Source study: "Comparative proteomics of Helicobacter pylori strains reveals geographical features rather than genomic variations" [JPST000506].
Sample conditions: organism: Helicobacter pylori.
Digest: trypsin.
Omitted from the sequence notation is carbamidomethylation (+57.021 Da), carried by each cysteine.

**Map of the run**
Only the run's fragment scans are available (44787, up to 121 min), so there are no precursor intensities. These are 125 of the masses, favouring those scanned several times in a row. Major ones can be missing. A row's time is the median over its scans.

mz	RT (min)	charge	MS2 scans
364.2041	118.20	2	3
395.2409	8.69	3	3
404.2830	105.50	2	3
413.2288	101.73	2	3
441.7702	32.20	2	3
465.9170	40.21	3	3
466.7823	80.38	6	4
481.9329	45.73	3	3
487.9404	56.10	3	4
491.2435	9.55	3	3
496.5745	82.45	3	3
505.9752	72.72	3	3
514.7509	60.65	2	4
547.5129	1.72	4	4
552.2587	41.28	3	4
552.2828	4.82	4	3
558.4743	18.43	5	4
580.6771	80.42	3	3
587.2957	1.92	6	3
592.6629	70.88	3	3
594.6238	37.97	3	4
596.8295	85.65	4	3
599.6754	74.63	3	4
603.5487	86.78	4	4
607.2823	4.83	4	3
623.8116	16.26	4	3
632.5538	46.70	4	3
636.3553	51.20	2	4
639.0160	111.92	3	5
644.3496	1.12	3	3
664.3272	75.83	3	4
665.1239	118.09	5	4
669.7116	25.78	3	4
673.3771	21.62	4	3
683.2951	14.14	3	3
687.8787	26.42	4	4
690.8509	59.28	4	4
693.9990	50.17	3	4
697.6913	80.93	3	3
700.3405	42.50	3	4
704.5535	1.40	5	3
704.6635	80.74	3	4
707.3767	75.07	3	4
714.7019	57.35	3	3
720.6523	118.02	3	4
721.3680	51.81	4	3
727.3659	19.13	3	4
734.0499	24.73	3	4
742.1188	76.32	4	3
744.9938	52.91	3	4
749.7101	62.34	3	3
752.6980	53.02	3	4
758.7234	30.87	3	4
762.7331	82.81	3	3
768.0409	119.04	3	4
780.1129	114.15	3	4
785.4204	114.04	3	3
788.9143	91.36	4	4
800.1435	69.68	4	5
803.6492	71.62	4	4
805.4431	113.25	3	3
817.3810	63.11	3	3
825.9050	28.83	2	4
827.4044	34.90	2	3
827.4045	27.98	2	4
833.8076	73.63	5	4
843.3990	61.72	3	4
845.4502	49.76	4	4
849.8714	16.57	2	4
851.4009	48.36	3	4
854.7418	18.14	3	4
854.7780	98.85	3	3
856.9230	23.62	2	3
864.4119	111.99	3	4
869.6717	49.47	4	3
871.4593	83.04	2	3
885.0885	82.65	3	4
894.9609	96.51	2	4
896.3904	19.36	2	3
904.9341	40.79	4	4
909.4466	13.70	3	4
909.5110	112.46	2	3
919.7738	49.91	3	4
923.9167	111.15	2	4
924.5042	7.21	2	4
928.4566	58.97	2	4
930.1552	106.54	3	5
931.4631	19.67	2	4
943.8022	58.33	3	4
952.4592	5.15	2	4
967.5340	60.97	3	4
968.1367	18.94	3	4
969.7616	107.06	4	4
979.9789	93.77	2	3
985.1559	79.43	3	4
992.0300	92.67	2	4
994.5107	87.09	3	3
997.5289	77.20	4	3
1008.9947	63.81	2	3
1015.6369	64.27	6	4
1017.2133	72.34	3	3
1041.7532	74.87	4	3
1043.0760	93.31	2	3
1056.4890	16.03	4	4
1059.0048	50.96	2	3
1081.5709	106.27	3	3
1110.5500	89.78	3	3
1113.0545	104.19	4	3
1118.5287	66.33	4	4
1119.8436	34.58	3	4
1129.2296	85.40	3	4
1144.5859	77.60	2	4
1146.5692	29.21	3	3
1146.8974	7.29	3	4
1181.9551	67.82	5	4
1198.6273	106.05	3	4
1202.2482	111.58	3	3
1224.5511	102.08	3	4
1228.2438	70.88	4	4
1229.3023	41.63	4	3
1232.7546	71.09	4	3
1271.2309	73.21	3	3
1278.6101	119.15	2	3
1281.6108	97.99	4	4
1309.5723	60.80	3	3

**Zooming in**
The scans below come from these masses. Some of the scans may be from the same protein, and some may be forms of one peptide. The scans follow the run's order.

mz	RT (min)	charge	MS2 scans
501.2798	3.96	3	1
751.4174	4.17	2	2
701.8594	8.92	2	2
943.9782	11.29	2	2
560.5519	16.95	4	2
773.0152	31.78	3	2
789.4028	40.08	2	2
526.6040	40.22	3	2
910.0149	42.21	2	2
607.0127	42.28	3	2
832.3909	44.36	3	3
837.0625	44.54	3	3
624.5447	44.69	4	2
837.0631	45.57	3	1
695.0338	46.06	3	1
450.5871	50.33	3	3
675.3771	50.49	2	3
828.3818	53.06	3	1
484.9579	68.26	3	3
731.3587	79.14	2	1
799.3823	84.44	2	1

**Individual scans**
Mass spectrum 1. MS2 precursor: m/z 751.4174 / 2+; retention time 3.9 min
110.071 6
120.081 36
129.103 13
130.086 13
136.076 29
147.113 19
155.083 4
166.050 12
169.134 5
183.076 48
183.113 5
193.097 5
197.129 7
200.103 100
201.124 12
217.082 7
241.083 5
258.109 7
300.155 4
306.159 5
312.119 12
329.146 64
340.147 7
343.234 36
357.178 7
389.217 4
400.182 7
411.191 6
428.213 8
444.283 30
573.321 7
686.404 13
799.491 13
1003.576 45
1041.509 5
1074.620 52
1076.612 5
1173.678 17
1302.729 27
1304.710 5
Fragment annotation:
- imm(F), 120.081
- y1-18, 129.103
- y1-17, 130.086
- y1, 147.113
- int PV-28, 169.134
- b2-17, 183.076
- int PV, 197.129
- b2, 200.103
- int QE, 258.109
- int EVA, 300.155
- b3-17, 312.119
- b3, 329.146
- y3, 343.234
- int QEV, 357.178
- int AGFL, 389.217
- b4-17, 411.191
- b4, 428.213
- y4, 444.283
- y5, 573.321
- y6, 686.404
- y7, 799.491
- y9, 1003.576
- y10, 1074.620
- y11, 1173.678
- y12, 1302.729
ID: AQEVAGFLLETPVK 99%

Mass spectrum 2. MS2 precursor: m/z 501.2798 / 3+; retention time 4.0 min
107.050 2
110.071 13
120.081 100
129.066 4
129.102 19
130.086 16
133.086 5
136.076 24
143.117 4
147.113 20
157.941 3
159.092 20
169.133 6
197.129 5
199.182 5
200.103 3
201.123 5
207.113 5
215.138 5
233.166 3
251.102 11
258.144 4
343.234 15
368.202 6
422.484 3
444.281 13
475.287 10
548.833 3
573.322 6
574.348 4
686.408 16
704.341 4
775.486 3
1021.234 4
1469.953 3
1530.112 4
The same neutral mass as scan 1, at another charge and at about the same time. Shared peaks include scan 1's b2, y1, y3, y4, y5 and y6.
Fragment annotation:
- imm(F), 120.081
- int AG, 129.066
- y1-18, 129.102
- y1-17, 130.086
- y1, 147.113
- int PV-28, 169.133
- int PV, 197.129
- b2, 200.103
- y3, 343.234
- y4, 444.281
- y5, 573.322
- y6, 686.408
ID: AQEVAGFLLETPVK 90%

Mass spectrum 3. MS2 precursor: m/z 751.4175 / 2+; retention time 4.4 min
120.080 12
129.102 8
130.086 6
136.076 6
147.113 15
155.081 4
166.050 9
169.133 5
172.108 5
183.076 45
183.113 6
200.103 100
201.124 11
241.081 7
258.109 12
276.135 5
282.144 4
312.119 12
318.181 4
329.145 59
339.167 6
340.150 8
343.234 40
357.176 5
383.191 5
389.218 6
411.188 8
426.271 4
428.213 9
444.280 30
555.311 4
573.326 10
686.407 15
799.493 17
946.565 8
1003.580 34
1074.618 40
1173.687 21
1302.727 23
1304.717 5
Same precursor as scan 1. Shared peaks include scan 1's y4, y5, y6, y7, y9, y10, y11 and y12.
Fragment annotation:
- imm(F), 120.080
- y1-18, 129.102
- y1-17, 130.086
- y1, 147.113
- a2, 172.108
- b2-17, 183.076
- b2, 200.103
- int QE, 258.109
- int AGF, 276.135
- b3-17, 312.119
- int GFL, 318.181
- b3, 329.145
- int QEV-18, 339.167
- y3, 343.234
- int QEV, 357.176
- int AGFL, 389.218
- b4-17, 411.188
- y4-18, 426.271
- b4, 428.213
- y4, 444.280
- y5-18, 555.311
- y5, 573.326
- y6, 686.407
- y7, 799.493
- y8, 946.565
- y9, 1003.580
- y10, 1074.618
- y11, 1173.687
- y12, 1302.727
ID: AQEVAGFLLETPVK 99%

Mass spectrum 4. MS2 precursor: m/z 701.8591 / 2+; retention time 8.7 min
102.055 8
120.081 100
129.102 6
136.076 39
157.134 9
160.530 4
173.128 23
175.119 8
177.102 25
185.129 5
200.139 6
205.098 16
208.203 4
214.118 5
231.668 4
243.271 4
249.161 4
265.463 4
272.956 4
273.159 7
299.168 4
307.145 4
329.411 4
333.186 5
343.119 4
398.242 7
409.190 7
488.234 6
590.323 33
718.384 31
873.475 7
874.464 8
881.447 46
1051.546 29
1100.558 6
Fragment annotation:
- imm(F), 120.081
- imm(Y), 136.076
- y1, 175.119
- a2, 177.102
- b2, 205.098
- y3, 333.186
- b4, 409.190
- y6, 590.323
- y7, 718.384
- y8, 881.447
- y10, 1051.546
ID: GFFGLYQGSISAR 99%

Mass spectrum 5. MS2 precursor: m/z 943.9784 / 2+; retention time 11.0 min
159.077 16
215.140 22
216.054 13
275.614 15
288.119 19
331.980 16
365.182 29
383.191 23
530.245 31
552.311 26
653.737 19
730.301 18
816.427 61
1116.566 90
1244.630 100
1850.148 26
Fragment annotation:
- int SA, 159.077
- a2, 215.140
- int SAE, 288.119
- b4-18, 383.191
- b5, 530.245
- y4, 552.311
- y6, 816.427
- y9, 1116.566
- y10, 1244.630
ID: ELSAEIQSNVTYYTLR 90%

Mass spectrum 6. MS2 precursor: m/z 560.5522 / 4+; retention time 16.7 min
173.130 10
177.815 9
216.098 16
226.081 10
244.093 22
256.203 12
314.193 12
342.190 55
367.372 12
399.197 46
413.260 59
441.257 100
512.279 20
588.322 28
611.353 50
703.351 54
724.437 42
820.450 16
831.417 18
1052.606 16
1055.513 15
Fragment annotation:
- int NT, 216.098
- int DQ, 244.093
- a3, 314.193
- b3, 342.190
- y3, 399.197
- a4, 413.260
- b4, 441.257
- y4, 512.279
- b5, 588.322
- y5, 611.353
- b6, 703.351
- y6, 724.437
- b7, 831.417
- y9, 1052.606
ID: RNAVFDQLNENTLLVLHDK 99%

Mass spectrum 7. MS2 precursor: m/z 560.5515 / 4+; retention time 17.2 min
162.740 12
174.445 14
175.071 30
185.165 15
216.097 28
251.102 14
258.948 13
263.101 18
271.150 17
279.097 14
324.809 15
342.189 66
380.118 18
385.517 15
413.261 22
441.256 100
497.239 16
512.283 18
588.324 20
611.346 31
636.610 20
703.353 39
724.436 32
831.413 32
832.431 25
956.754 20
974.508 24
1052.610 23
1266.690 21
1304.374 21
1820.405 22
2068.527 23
The same precursor as scan 6. Recurring here: scan 6's b4, b5, b6, b7, y4, y5, y6 and y9.
Fragment annotation:
- int NT, 216.097
- int FD, 263.101
- b2, 271.150
- b3, 342.189
- a4, 413.261
- b4, 441.256
- y4, 512.283
- b5, 588.324
- y5, 611.346
- b6, 703.353
- y6, 724.436
- b7, 831.413
- y9, 1052.610
ID: RNAVFDQLNENTLLVLHDK 99%

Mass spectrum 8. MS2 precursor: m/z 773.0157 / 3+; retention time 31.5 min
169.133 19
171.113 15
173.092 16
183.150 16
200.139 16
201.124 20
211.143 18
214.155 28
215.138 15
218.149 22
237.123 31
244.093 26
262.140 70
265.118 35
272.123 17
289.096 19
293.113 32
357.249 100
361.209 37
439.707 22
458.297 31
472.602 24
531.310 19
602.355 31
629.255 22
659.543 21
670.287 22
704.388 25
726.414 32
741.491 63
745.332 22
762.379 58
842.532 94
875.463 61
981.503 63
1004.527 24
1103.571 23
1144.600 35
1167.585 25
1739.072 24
Fragment annotation:
- b2, 244.093
- y2, 262.140
- int CAG, 289.096
- y3, 361.209
- y5, 531.310
- y6, 602.355
- y7, 762.379
- y8, 875.463
- y10, 1167.585
ID: DQDQNIDGYTYELCAGLVDK 90%

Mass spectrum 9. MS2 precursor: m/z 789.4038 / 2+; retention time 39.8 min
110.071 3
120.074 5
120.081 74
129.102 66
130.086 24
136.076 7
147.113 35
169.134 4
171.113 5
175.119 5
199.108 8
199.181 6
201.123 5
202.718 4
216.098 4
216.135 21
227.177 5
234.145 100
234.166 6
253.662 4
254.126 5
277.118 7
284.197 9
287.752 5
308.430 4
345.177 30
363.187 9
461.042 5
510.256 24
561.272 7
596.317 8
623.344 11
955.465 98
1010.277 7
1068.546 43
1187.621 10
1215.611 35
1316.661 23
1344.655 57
Fragment annotation:
- imm(F), 120.081
- y1-18, 129.102
- y1-17, 130.086
- y1, 147.113
- int TN, 216.098
- y2-18, 216.135
- y2, 234.145
- int FE, 277.118
- y3-18, 345.177
- y3, 363.187
- y4, 510.256
- b5, 596.317
- y5, 623.344
- b8, 955.465
- b9, 1068.546
- a10, 1187.621
- b10, 1215.611
- a11, 1316.661
- b11, 1344.655
ID: (pyro)-QLTNRPFDIFESK 99%

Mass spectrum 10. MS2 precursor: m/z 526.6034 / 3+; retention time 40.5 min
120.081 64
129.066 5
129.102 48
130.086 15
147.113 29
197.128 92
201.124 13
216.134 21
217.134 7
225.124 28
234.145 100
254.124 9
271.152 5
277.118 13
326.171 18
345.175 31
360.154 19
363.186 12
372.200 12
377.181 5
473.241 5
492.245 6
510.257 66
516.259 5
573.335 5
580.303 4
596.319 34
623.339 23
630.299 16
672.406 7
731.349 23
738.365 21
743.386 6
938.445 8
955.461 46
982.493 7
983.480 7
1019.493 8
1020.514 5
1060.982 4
The same neutral mass as scan 9, at another charge. Recurring here: that scan's b5, b8, y1, y2, y3, y4 and y5.
Fragment annotation:
- imm(F), 120.081
- y1-18, 129.102
- y1-17, 130.086
- y1, 147.113
- a2, 197.128
- y2-18, 216.134
- b2, 225.124
- y2, 234.145
- int NR, 271.152
- int FE, 277.118
- b3, 326.171
- y3-18, 345.175
- int PFD, 360.154
- y3, 363.186
- int TNR, 372.200
- int PFDI, 473.241
- y4-18, 492.245
- y4, 510.257
- int RPFD, 516.259
- b5, 596.319
- y5, 623.339
- y6, 738.365
- b8-17, 938.445
- b8, 955.461
- y8, 982.493
ID: (pyro)-QLTNRPFDIFESK 99%

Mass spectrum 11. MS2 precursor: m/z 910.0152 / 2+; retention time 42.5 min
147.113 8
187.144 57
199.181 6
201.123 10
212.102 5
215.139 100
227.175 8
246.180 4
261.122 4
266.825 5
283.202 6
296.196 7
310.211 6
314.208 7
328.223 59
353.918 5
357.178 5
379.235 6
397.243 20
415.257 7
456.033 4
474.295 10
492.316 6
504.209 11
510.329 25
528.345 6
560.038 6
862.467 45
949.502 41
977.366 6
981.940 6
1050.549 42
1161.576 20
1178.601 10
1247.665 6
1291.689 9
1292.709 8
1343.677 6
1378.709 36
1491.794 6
Fragment annotation:
- y1, 147.113
- a2, 187.144
- int LL-28, 199.181
- int LS, 201.123
- b2, 215.139
- int LL, 227.175
- y2, 246.180
- int PY, 261.122
- int LLS-18, 296.196
- b3-18, 310.211
- int LLS, 314.208
- b3, 328.223
- int QDI, 357.178
- y4, 474.295
- int PYQD, 504.209
- b5-18, 510.329
- b5, 528.345
- y7, 862.467
- y8, 949.502
- y9, 1050.549
- y10-17, 1161.576
- y10, 1178.601
- y11, 1291.689
- y12, 1378.709
- y13, 1491.794
ID: TLLLSLQTSPYQDIVK 99%

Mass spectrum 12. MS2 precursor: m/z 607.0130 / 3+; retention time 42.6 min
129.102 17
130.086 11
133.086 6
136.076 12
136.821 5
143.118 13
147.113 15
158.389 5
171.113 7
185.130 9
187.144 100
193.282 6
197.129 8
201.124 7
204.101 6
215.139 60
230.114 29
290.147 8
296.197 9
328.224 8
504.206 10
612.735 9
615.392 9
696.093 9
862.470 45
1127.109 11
Same neutral mass as scan 11, in a different charge state and at about the same time. The peaks in common include scan 11's b2, b3, y1 and y7.
Fragment annotation:
- y1-18, 129.102
- y1-17, 130.086
- imm(Y), 136.076
- y1, 147.113
- a2, 187.144
- b2-18, 197.129
- int LS, 201.124
- b2, 215.139
- int QT, 230.114
- b3, 328.224
- int PYQD, 504.206
- y7, 862.470
ID: TLLLSLQTSPYQDIVK 90%

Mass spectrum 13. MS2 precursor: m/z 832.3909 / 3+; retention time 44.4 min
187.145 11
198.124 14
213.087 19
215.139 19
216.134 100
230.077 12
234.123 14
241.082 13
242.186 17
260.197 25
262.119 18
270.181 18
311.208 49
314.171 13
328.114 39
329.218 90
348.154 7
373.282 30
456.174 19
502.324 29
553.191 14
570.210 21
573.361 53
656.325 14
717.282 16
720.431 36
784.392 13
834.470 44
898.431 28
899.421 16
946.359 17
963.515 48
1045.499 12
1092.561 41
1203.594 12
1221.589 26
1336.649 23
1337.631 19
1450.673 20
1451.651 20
Fragment annotation:
- y3(2+), 187.145
- b2-18, 198.124
- int PD, 213.087
- b2, 216.134
- int ND, 230.077
- int NF-28, 234.123
- y2-18, 242.186
- y2, 260.197
- int NF, 262.119
- b3-18, 311.208
- int AEL, 314.171
- int PDD, 328.114
- b3, 329.218
- int FAE, 348.154
- y3, 373.282
- int PDDQ, 456.174
- y4, 502.324
- y5, 573.361
- b6, 656.325
- int PDDQNF, 717.282
- y6, 720.431
- b7, 784.392
- y7, 834.470
- b8, 898.431
- y8, 963.515
- b9, 1045.499
- y9, 1092.561
- y10-18, 1203.594
- y12, 1450.673
ID: SKIPDDQNFNDEEENFAELLK 99%

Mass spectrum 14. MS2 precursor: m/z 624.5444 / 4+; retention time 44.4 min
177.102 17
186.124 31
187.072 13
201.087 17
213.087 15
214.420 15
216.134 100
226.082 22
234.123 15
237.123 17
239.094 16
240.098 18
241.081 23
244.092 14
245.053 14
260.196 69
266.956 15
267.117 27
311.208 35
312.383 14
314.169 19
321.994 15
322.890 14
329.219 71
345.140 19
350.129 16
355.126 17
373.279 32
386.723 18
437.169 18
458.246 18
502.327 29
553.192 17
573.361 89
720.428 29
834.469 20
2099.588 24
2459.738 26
Same neutral mass as scan 13, at another charge and at about the same time. The peaks in common include that scan's b2, b3, y2, y3, y4, y5, y6 and y7.
Fragment annotation:
- int AE, 201.087
- int PD, 213.087
- b2, 216.134
- int DQ, 244.092
- y2, 260.196
- b3-18, 311.208
- int AEL, 314.169
- b3, 329.219
- y3, 373.279
- y4, 502.327
- y5, 573.361
- y6, 720.428
- y7, 834.469
ID: SKIPDDQNFNDEEENFAELLK 90%

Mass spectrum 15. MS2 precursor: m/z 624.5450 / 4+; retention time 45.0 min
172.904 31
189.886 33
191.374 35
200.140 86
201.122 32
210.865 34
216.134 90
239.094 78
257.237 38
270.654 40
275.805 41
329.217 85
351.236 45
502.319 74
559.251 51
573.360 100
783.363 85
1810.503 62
The same neutral mass as scan 13, at another charge. Shared peaks include scan 13's b2, b3, y4 and y5.
Fragment annotation:
- b2, 216.134
- b3, 329.217
- y4, 502.319
- y5, 573.360
ID: SKIPDDQNFNDEEENFAELLK 60%; another sequence or form 40%

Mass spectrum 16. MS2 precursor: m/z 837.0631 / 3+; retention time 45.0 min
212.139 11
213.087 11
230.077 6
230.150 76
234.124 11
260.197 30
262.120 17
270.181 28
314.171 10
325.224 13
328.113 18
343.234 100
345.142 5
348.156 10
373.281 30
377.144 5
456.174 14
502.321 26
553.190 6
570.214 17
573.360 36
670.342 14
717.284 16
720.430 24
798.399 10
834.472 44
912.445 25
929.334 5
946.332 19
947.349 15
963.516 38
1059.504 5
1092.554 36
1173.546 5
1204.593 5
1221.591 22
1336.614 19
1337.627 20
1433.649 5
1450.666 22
Compared with scan 13, this peptide measures about 14.02 Da heavier. Recurring here: scan 13's y3, y4, y5, y6, y7, y8, y9 and y12. Moved by the same mass: scan 13's b2 to 230.150, b3 to 343.234, b6 to 670.342, b7 to 798.399, b8 to 912.445.
Fragment annotation:
- b2-18, 212.139
- int PD, 213.087
- int ND, 230.077
- b2, 230.150
- int NF-28, 234.124
- y2, 260.197
- int NF, 262.120
- int AEL, 314.171
- b3-18, 325.224
- int PDD, 328.113
- b3, 343.234
- int FAE, 348.156
- y3, 373.281
- int FND, 377.144
- int PDDQ, 456.174
- y4, 502.321
- int PDDQN, 570.214
- y5, 573.360
- b6, 670.342
- int PDDQNF, 717.284
- y6, 720.430
- b7, 798.399
- y7, 834.472
- b8, 912.445
- y8, 963.516
- b9, 1059.504
- y9, 1092.554
- b10, 1173.546
- y10, 1221.591
- y11, 1336.614
- y11+i, 1337.627
- y12-17, 1433.649
- y12, 1450.666
ID: SK(me)IPDDQNFNDEEENFAELLK 90%

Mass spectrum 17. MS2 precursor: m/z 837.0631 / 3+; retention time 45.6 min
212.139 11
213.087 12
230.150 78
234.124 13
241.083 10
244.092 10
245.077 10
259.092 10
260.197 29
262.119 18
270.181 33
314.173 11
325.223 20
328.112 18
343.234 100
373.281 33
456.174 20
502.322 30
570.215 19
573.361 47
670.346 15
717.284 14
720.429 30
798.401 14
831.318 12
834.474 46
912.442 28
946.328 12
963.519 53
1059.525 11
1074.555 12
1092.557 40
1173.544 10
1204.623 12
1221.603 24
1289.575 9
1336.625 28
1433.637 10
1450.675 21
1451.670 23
Same precursor as scan 16. Recurring here: scan 16's y5, y6, y7, y8, y9, y10, y11 and y12.
Fragment annotation:
- b2-18, 212.139
- int PD, 213.087
- b2, 230.150
- int NF-28, 234.124
- int EE-18, 241.083
- int DQ, 244.092
- int DE, 245.077
- int EE, 259.092
- y2, 260.197
- int NF, 262.119
- int AEL, 314.173
- b3-18, 325.223
- int PDD, 328.112
- b3, 343.234
- y3, 373.281
- int PDDQ, 456.174
- y4, 502.322
- int PDDQN, 570.215
- y5, 573.361
- b6, 670.346
- int PDDQNF, 717.284
- y6, 720.429
- b7, 798.401
- y7, 834.474
- b8, 912.442
- y8, 963.519
- y9-18, 1074.555
- y9, 1092.557
- b10, 1173.544
- y10, 1221.603
- y11, 1336.625
- y12-17, 1433.637
- y12, 1450.675
- y12+i, 1451.670
ID: SK(me)IPDDQNFNDEEENFAELLK 90%

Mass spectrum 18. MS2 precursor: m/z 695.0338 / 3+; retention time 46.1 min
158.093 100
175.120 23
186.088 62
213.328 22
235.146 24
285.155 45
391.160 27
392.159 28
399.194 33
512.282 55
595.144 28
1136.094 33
Compared with scan 7, the neutral mass is about 156.10 Da lighter. The peaks in common include scan 7's y4. Shifted by that mass: scan 7's b3 to 186.088 (b2 here), b4 to 285.155 (b3 here).
Fragment annotation:
- a2, 158.093
- b2, 186.088
- b3, 285.155
- int FDQ, 391.160
- y3, 399.194
- y4, 512.282
ID: NAVFDQLNENTLLVLHDK 60%; another sequence or form 40%

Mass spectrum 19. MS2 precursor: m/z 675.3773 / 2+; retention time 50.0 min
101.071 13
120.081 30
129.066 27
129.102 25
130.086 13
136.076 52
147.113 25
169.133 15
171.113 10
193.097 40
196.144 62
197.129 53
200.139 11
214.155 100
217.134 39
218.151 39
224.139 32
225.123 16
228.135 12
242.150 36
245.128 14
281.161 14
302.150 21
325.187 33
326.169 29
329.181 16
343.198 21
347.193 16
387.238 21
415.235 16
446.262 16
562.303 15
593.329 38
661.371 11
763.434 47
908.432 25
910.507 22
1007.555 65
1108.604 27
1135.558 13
Fragment annotation:
- a1, 101.071
- imm(F), 120.081
- y1-18, 129.102
- y1-17, 130.086
- y1, 147.113
- int GI, 171.113
- y2-18, 200.139
- a2, 214.155
- int PF-28, 217.134
- y2, 218.151
- b2-18, 224.139
- b2-17, 225.123
- b2, 242.150
- int PF, 245.128
- int PFG, 302.150
- b3-18, 325.187
- b3-17, 326.169
- y3-18, 329.181
- b3, 343.198
- y3, 347.193
- int PFGI, 415.235
- y4, 446.262
- int PFGIF, 562.303
- y5, 593.329
- int PFGIFV, 661.371
- y7, 763.434
- y8, 910.507
- y9, 1007.555
- y10, 1108.604
ID: QITPFGIFVEAK 99%

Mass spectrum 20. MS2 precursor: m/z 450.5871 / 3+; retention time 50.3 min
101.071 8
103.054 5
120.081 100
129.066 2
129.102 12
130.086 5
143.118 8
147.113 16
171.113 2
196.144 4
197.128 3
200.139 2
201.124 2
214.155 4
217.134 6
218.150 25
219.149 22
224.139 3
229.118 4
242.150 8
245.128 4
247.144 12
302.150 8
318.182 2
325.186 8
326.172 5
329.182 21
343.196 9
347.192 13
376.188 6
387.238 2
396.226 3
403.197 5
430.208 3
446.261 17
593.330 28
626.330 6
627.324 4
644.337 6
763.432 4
Same neutral mass as scan 19, in a different charge state and at about the same time. The peaks in common include scan 19's b2, b3, y1, y2, y3, y4, y5 and y7.
Fragment annotation:
- a1, 101.071
- imm(F), 120.081
- y1-18, 129.102
- y1-17, 130.086
- int GI-28, 143.118
- y1, 147.113
- int GI, 171.113
- y2-18, 200.139
- y2-17, 201.124
- a2, 214.155
- int PF-28, 217.134
- y2, 218.150
- int FV-28, 219.149
- b2-18, 224.139
- int VE, 229.118
- b2, 242.150
- int PF, 245.128
- int FV, 247.144
- int PFG, 302.150
- int FGI, 318.182
- b3-18, 325.186
- b3-17, 326.172
- y3-18, 329.182
- b3, 343.196
- y3, 347.192
- int FVE, 376.188
- int TPFG, 403.197
- y4, 446.261
- y5, 593.330
- b6-18, 626.330
- b6, 644.337
- y7, 763.432
ID: QITPFGIFVEAK 99%

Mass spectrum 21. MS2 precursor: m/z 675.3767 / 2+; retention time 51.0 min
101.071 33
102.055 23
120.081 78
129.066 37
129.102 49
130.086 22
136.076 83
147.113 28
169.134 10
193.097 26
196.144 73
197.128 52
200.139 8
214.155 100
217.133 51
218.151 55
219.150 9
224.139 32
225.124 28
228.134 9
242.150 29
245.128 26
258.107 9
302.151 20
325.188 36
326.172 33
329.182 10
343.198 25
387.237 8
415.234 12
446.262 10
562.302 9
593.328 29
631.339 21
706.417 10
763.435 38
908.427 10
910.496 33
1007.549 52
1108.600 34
The same neutral mass as scan 20, in a different charge state. The peaks in common include that scan's b2, b3, y1, y2, y4, y5 and y7.
Fragment annotation:
- a1, 101.071
- imm(E), 102.055
- imm(F), 120.081
- y1-18, 129.102
- y1-17, 130.086
- y1, 147.113
- y2-18, 200.139
- a2, 214.155
- int PF-28, 217.133
- y2, 218.151
- b2-18, 224.139
- b2-17, 225.124
- b2, 242.150
- int PF, 245.128
- int PFG, 302.151
- b3-18, 325.188
- b3-17, 326.172
- y3-18, 329.182
- b3, 343.198
- int PFGI, 415.234
- y4, 446.262
- int PFGIF, 562.302
- y5, 593.328
- y6, 706.417
- y7, 763.435
- y8, 910.496
- y9, 1007.549
- y10, 1108.600
ID: QITPFGIFVEAK 99%

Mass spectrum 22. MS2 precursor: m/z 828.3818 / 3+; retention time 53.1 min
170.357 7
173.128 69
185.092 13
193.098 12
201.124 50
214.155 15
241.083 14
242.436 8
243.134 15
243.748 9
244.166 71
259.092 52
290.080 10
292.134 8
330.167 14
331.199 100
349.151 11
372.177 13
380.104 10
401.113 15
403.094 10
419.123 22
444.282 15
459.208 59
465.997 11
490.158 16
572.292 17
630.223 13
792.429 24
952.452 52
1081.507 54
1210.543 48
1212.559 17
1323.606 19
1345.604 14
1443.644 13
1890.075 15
Fragment annotation:
- a2, 173.128
- int SP, 185.092
- b2, 201.124
- int EE-18, 241.083
- int LE, 243.134
- y2, 244.166
- int EE, 259.092
- int CE, 290.080
- b3, 330.167
- y3, 331.199
- int GYQ, 349.151
- int LEE, 372.177
- int CEE-18, 401.113
- int CEE, 419.123
- y4, 444.282
- b4, 459.208
- int CEEA, 490.158
- b5, 572.292
- y7, 792.429
- y8, 952.452
- y9, 1081.507
- y10, 1210.543
ID: SLEEIVCEEALEECGYQISPK 99%

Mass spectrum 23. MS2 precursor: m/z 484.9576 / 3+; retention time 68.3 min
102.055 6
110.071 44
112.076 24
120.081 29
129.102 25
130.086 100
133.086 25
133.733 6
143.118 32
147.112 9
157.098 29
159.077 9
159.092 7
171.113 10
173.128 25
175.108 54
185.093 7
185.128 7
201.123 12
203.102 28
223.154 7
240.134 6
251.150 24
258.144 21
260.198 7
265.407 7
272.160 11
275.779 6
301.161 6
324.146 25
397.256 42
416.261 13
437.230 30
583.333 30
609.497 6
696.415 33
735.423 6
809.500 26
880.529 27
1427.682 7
Fragment annotation:
- imm(H), 110.071
- y1-18, 129.102
- y1-17, 130.086
- int GL-28, 143.118
- y1, 147.112
- int TG, 159.077
- imm(W), 159.092
- int GL, 171.113
- int LS-28, 173.128
- a2, 175.108
- b2-18, 185.093
- int LA, 185.128
- int LS, 201.123
- b2, 203.102
- int HL-28, 223.154
- int GLS-18, 240.134
- int HL, 251.150
- int GLS, 258.144
- y2, 260.198
- int TGL, 272.160
- int WH, 324.146
- y3, 397.256
- int LWH, 437.230
- y4, 583.333
- y5, 696.415
- y6, 809.500
- y7, 880.529
ID: TTGLSLAILWHLK 99%

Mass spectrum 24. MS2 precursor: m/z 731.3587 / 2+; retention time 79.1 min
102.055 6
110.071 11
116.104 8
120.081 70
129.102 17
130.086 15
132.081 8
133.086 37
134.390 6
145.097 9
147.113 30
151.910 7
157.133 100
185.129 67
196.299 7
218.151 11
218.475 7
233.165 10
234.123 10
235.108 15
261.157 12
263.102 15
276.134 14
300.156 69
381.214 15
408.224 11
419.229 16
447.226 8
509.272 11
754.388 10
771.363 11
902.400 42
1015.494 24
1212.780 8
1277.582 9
Fragment annotation:
- imm(F), 120.081
- y1-18, 129.102
- y1-17, 130.086
- y1, 147.113
- a2, 157.133
- b2, 185.129
- y2, 218.151
- int YA, 235.108
- int DF, 263.102
- int FQ, 276.134
- b3, 300.156
- y3, 381.214
- a4, 419.229
- b4, 447.226
- y4, 509.272
- y6, 771.363
- y8, 1015.494
- y10, 1277.582
ID: ALDFIMDFQYAK 99%

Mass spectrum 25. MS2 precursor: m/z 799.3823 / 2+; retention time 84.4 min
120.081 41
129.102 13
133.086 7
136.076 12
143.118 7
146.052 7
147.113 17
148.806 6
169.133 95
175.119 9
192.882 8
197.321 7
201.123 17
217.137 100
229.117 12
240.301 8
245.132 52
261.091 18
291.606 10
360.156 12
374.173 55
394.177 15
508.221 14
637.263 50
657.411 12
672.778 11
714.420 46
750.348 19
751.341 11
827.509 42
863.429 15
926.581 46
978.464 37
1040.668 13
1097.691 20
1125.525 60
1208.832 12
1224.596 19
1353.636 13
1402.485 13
Fragment annotation:
- imm(F), 120.081
- y1-18, 129.102
- y1, 147.113
- int EV-28, 201.123
- a2, 217.137
- int EV, 229.117
- b2, 245.132
- int ME, 261.091
- b3, 374.173
- y3, 394.177
- y4, 508.221
- y5, 637.263
- y6, 750.348
- y7, 863.429
- y8, 978.464
- y9, 1125.525
- y10, 1224.596
- y11, 1353.636
ID: LMEVFDLIENSCK 99%

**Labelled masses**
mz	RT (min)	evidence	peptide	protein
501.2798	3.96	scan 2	AQEVAGFLLETPVK	Metalloendopeptidase like protein (A0A377IRH3)
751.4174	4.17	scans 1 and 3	AQEVAGFLLETPVK	Metalloendopeptidase like protein (A0A377IRH3)
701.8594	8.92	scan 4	GFFGLYQGSISAR	Class II aldolase/adducin N-terminal domain-containing protein (A0AAN1K363)
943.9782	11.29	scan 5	ELSAEIQSNVTYYTLR	Metalloendopeptidase like protein (A0A377IRH3)
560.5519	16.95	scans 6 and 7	RNAVFDQLNENTLLVLHDK	Class II aldolase/adducin N-terminal domain-containing protein (A0AAN1K363)
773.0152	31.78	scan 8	DQDQNIDGYTYELCAGLVDK	Metalloendopeptidase like protein (A0A377IRH3)
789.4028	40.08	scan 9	(pyro)-QLTNRPFDIFESK	a variant or close relative of rpsA
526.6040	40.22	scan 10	(pyro)-QLTNRPFDIFESK	a variant or close relative of rpsA
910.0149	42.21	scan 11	TLLLSLQTSPYQDIVK	Metalloendopeptidase like protein (A0A377IRH3)
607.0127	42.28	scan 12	TLLLSLQTSPYQDIVK	Metalloendopeptidase like protein (A0A377IRH3)
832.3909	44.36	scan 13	SKIPDDQNFNDEEENFAELLK	a variant or close relative of rpsA
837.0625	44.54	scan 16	SK(me)IPDDQNFNDEEENFAELLK	a variant or close relative of rpsA
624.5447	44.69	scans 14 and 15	SKIPDDQNFNDEEENFAELLK	a variant or close relative of rpsA
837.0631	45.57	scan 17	SK(me)IPDDQNFNDEEENFAELLK	a variant or close relative of rpsA
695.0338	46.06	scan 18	NAVFDQLNENTLLVLHDK (uncertain)	Class II aldolase/adducin N-terminal domain-containing protein (A0AAN1K363), if the peptide is right
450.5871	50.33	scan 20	QITPFGIFVEAK	rpsA
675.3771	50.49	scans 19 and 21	QITPFGIFVEAK	rpsA
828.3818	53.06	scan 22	SLEEIVCEEALEECGYQISPK	a variant or close relative of Metalloendopeptidase like protein (A0A377IRH3)
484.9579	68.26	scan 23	TTGLSLAILWHLK	Metalloendopeptidase like protein (A0A377IRH3)
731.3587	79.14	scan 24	ALDFIMDFQYAK	Metalloendopeptidase like protein (A0A377IRH3)
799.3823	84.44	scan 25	LMEVFDLIENSCK	Class II aldolase/adducin N-terminal domain-containing protein (A0AAN1K363)

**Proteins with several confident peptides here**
- Scans 1, 2, 3, 5, 8, 11, 12, 22, 23 and 24: 7 peptides of Metalloendopeptidase like protein (NCTC13338_01021, A0A377IRH3) or of its close relatives.
- Scans 4, 6, 7 and 25: 3 peptides of Class II aldolase/adducin N-terminal domain-containing protein (C2842_00600, A0AAN1K363). These scans cover residues 49-61, 72-90 and 199-211 of its 231 residues. Scan 18 may belong here too.
- Scans 9, 10, 13, 14, 16, 17, 19, 20 and 21: 3 peptides of Small ribosomal subunit protein bS1 (rpsA, P56008) or of its close relatives. Scan 15 may belong here too.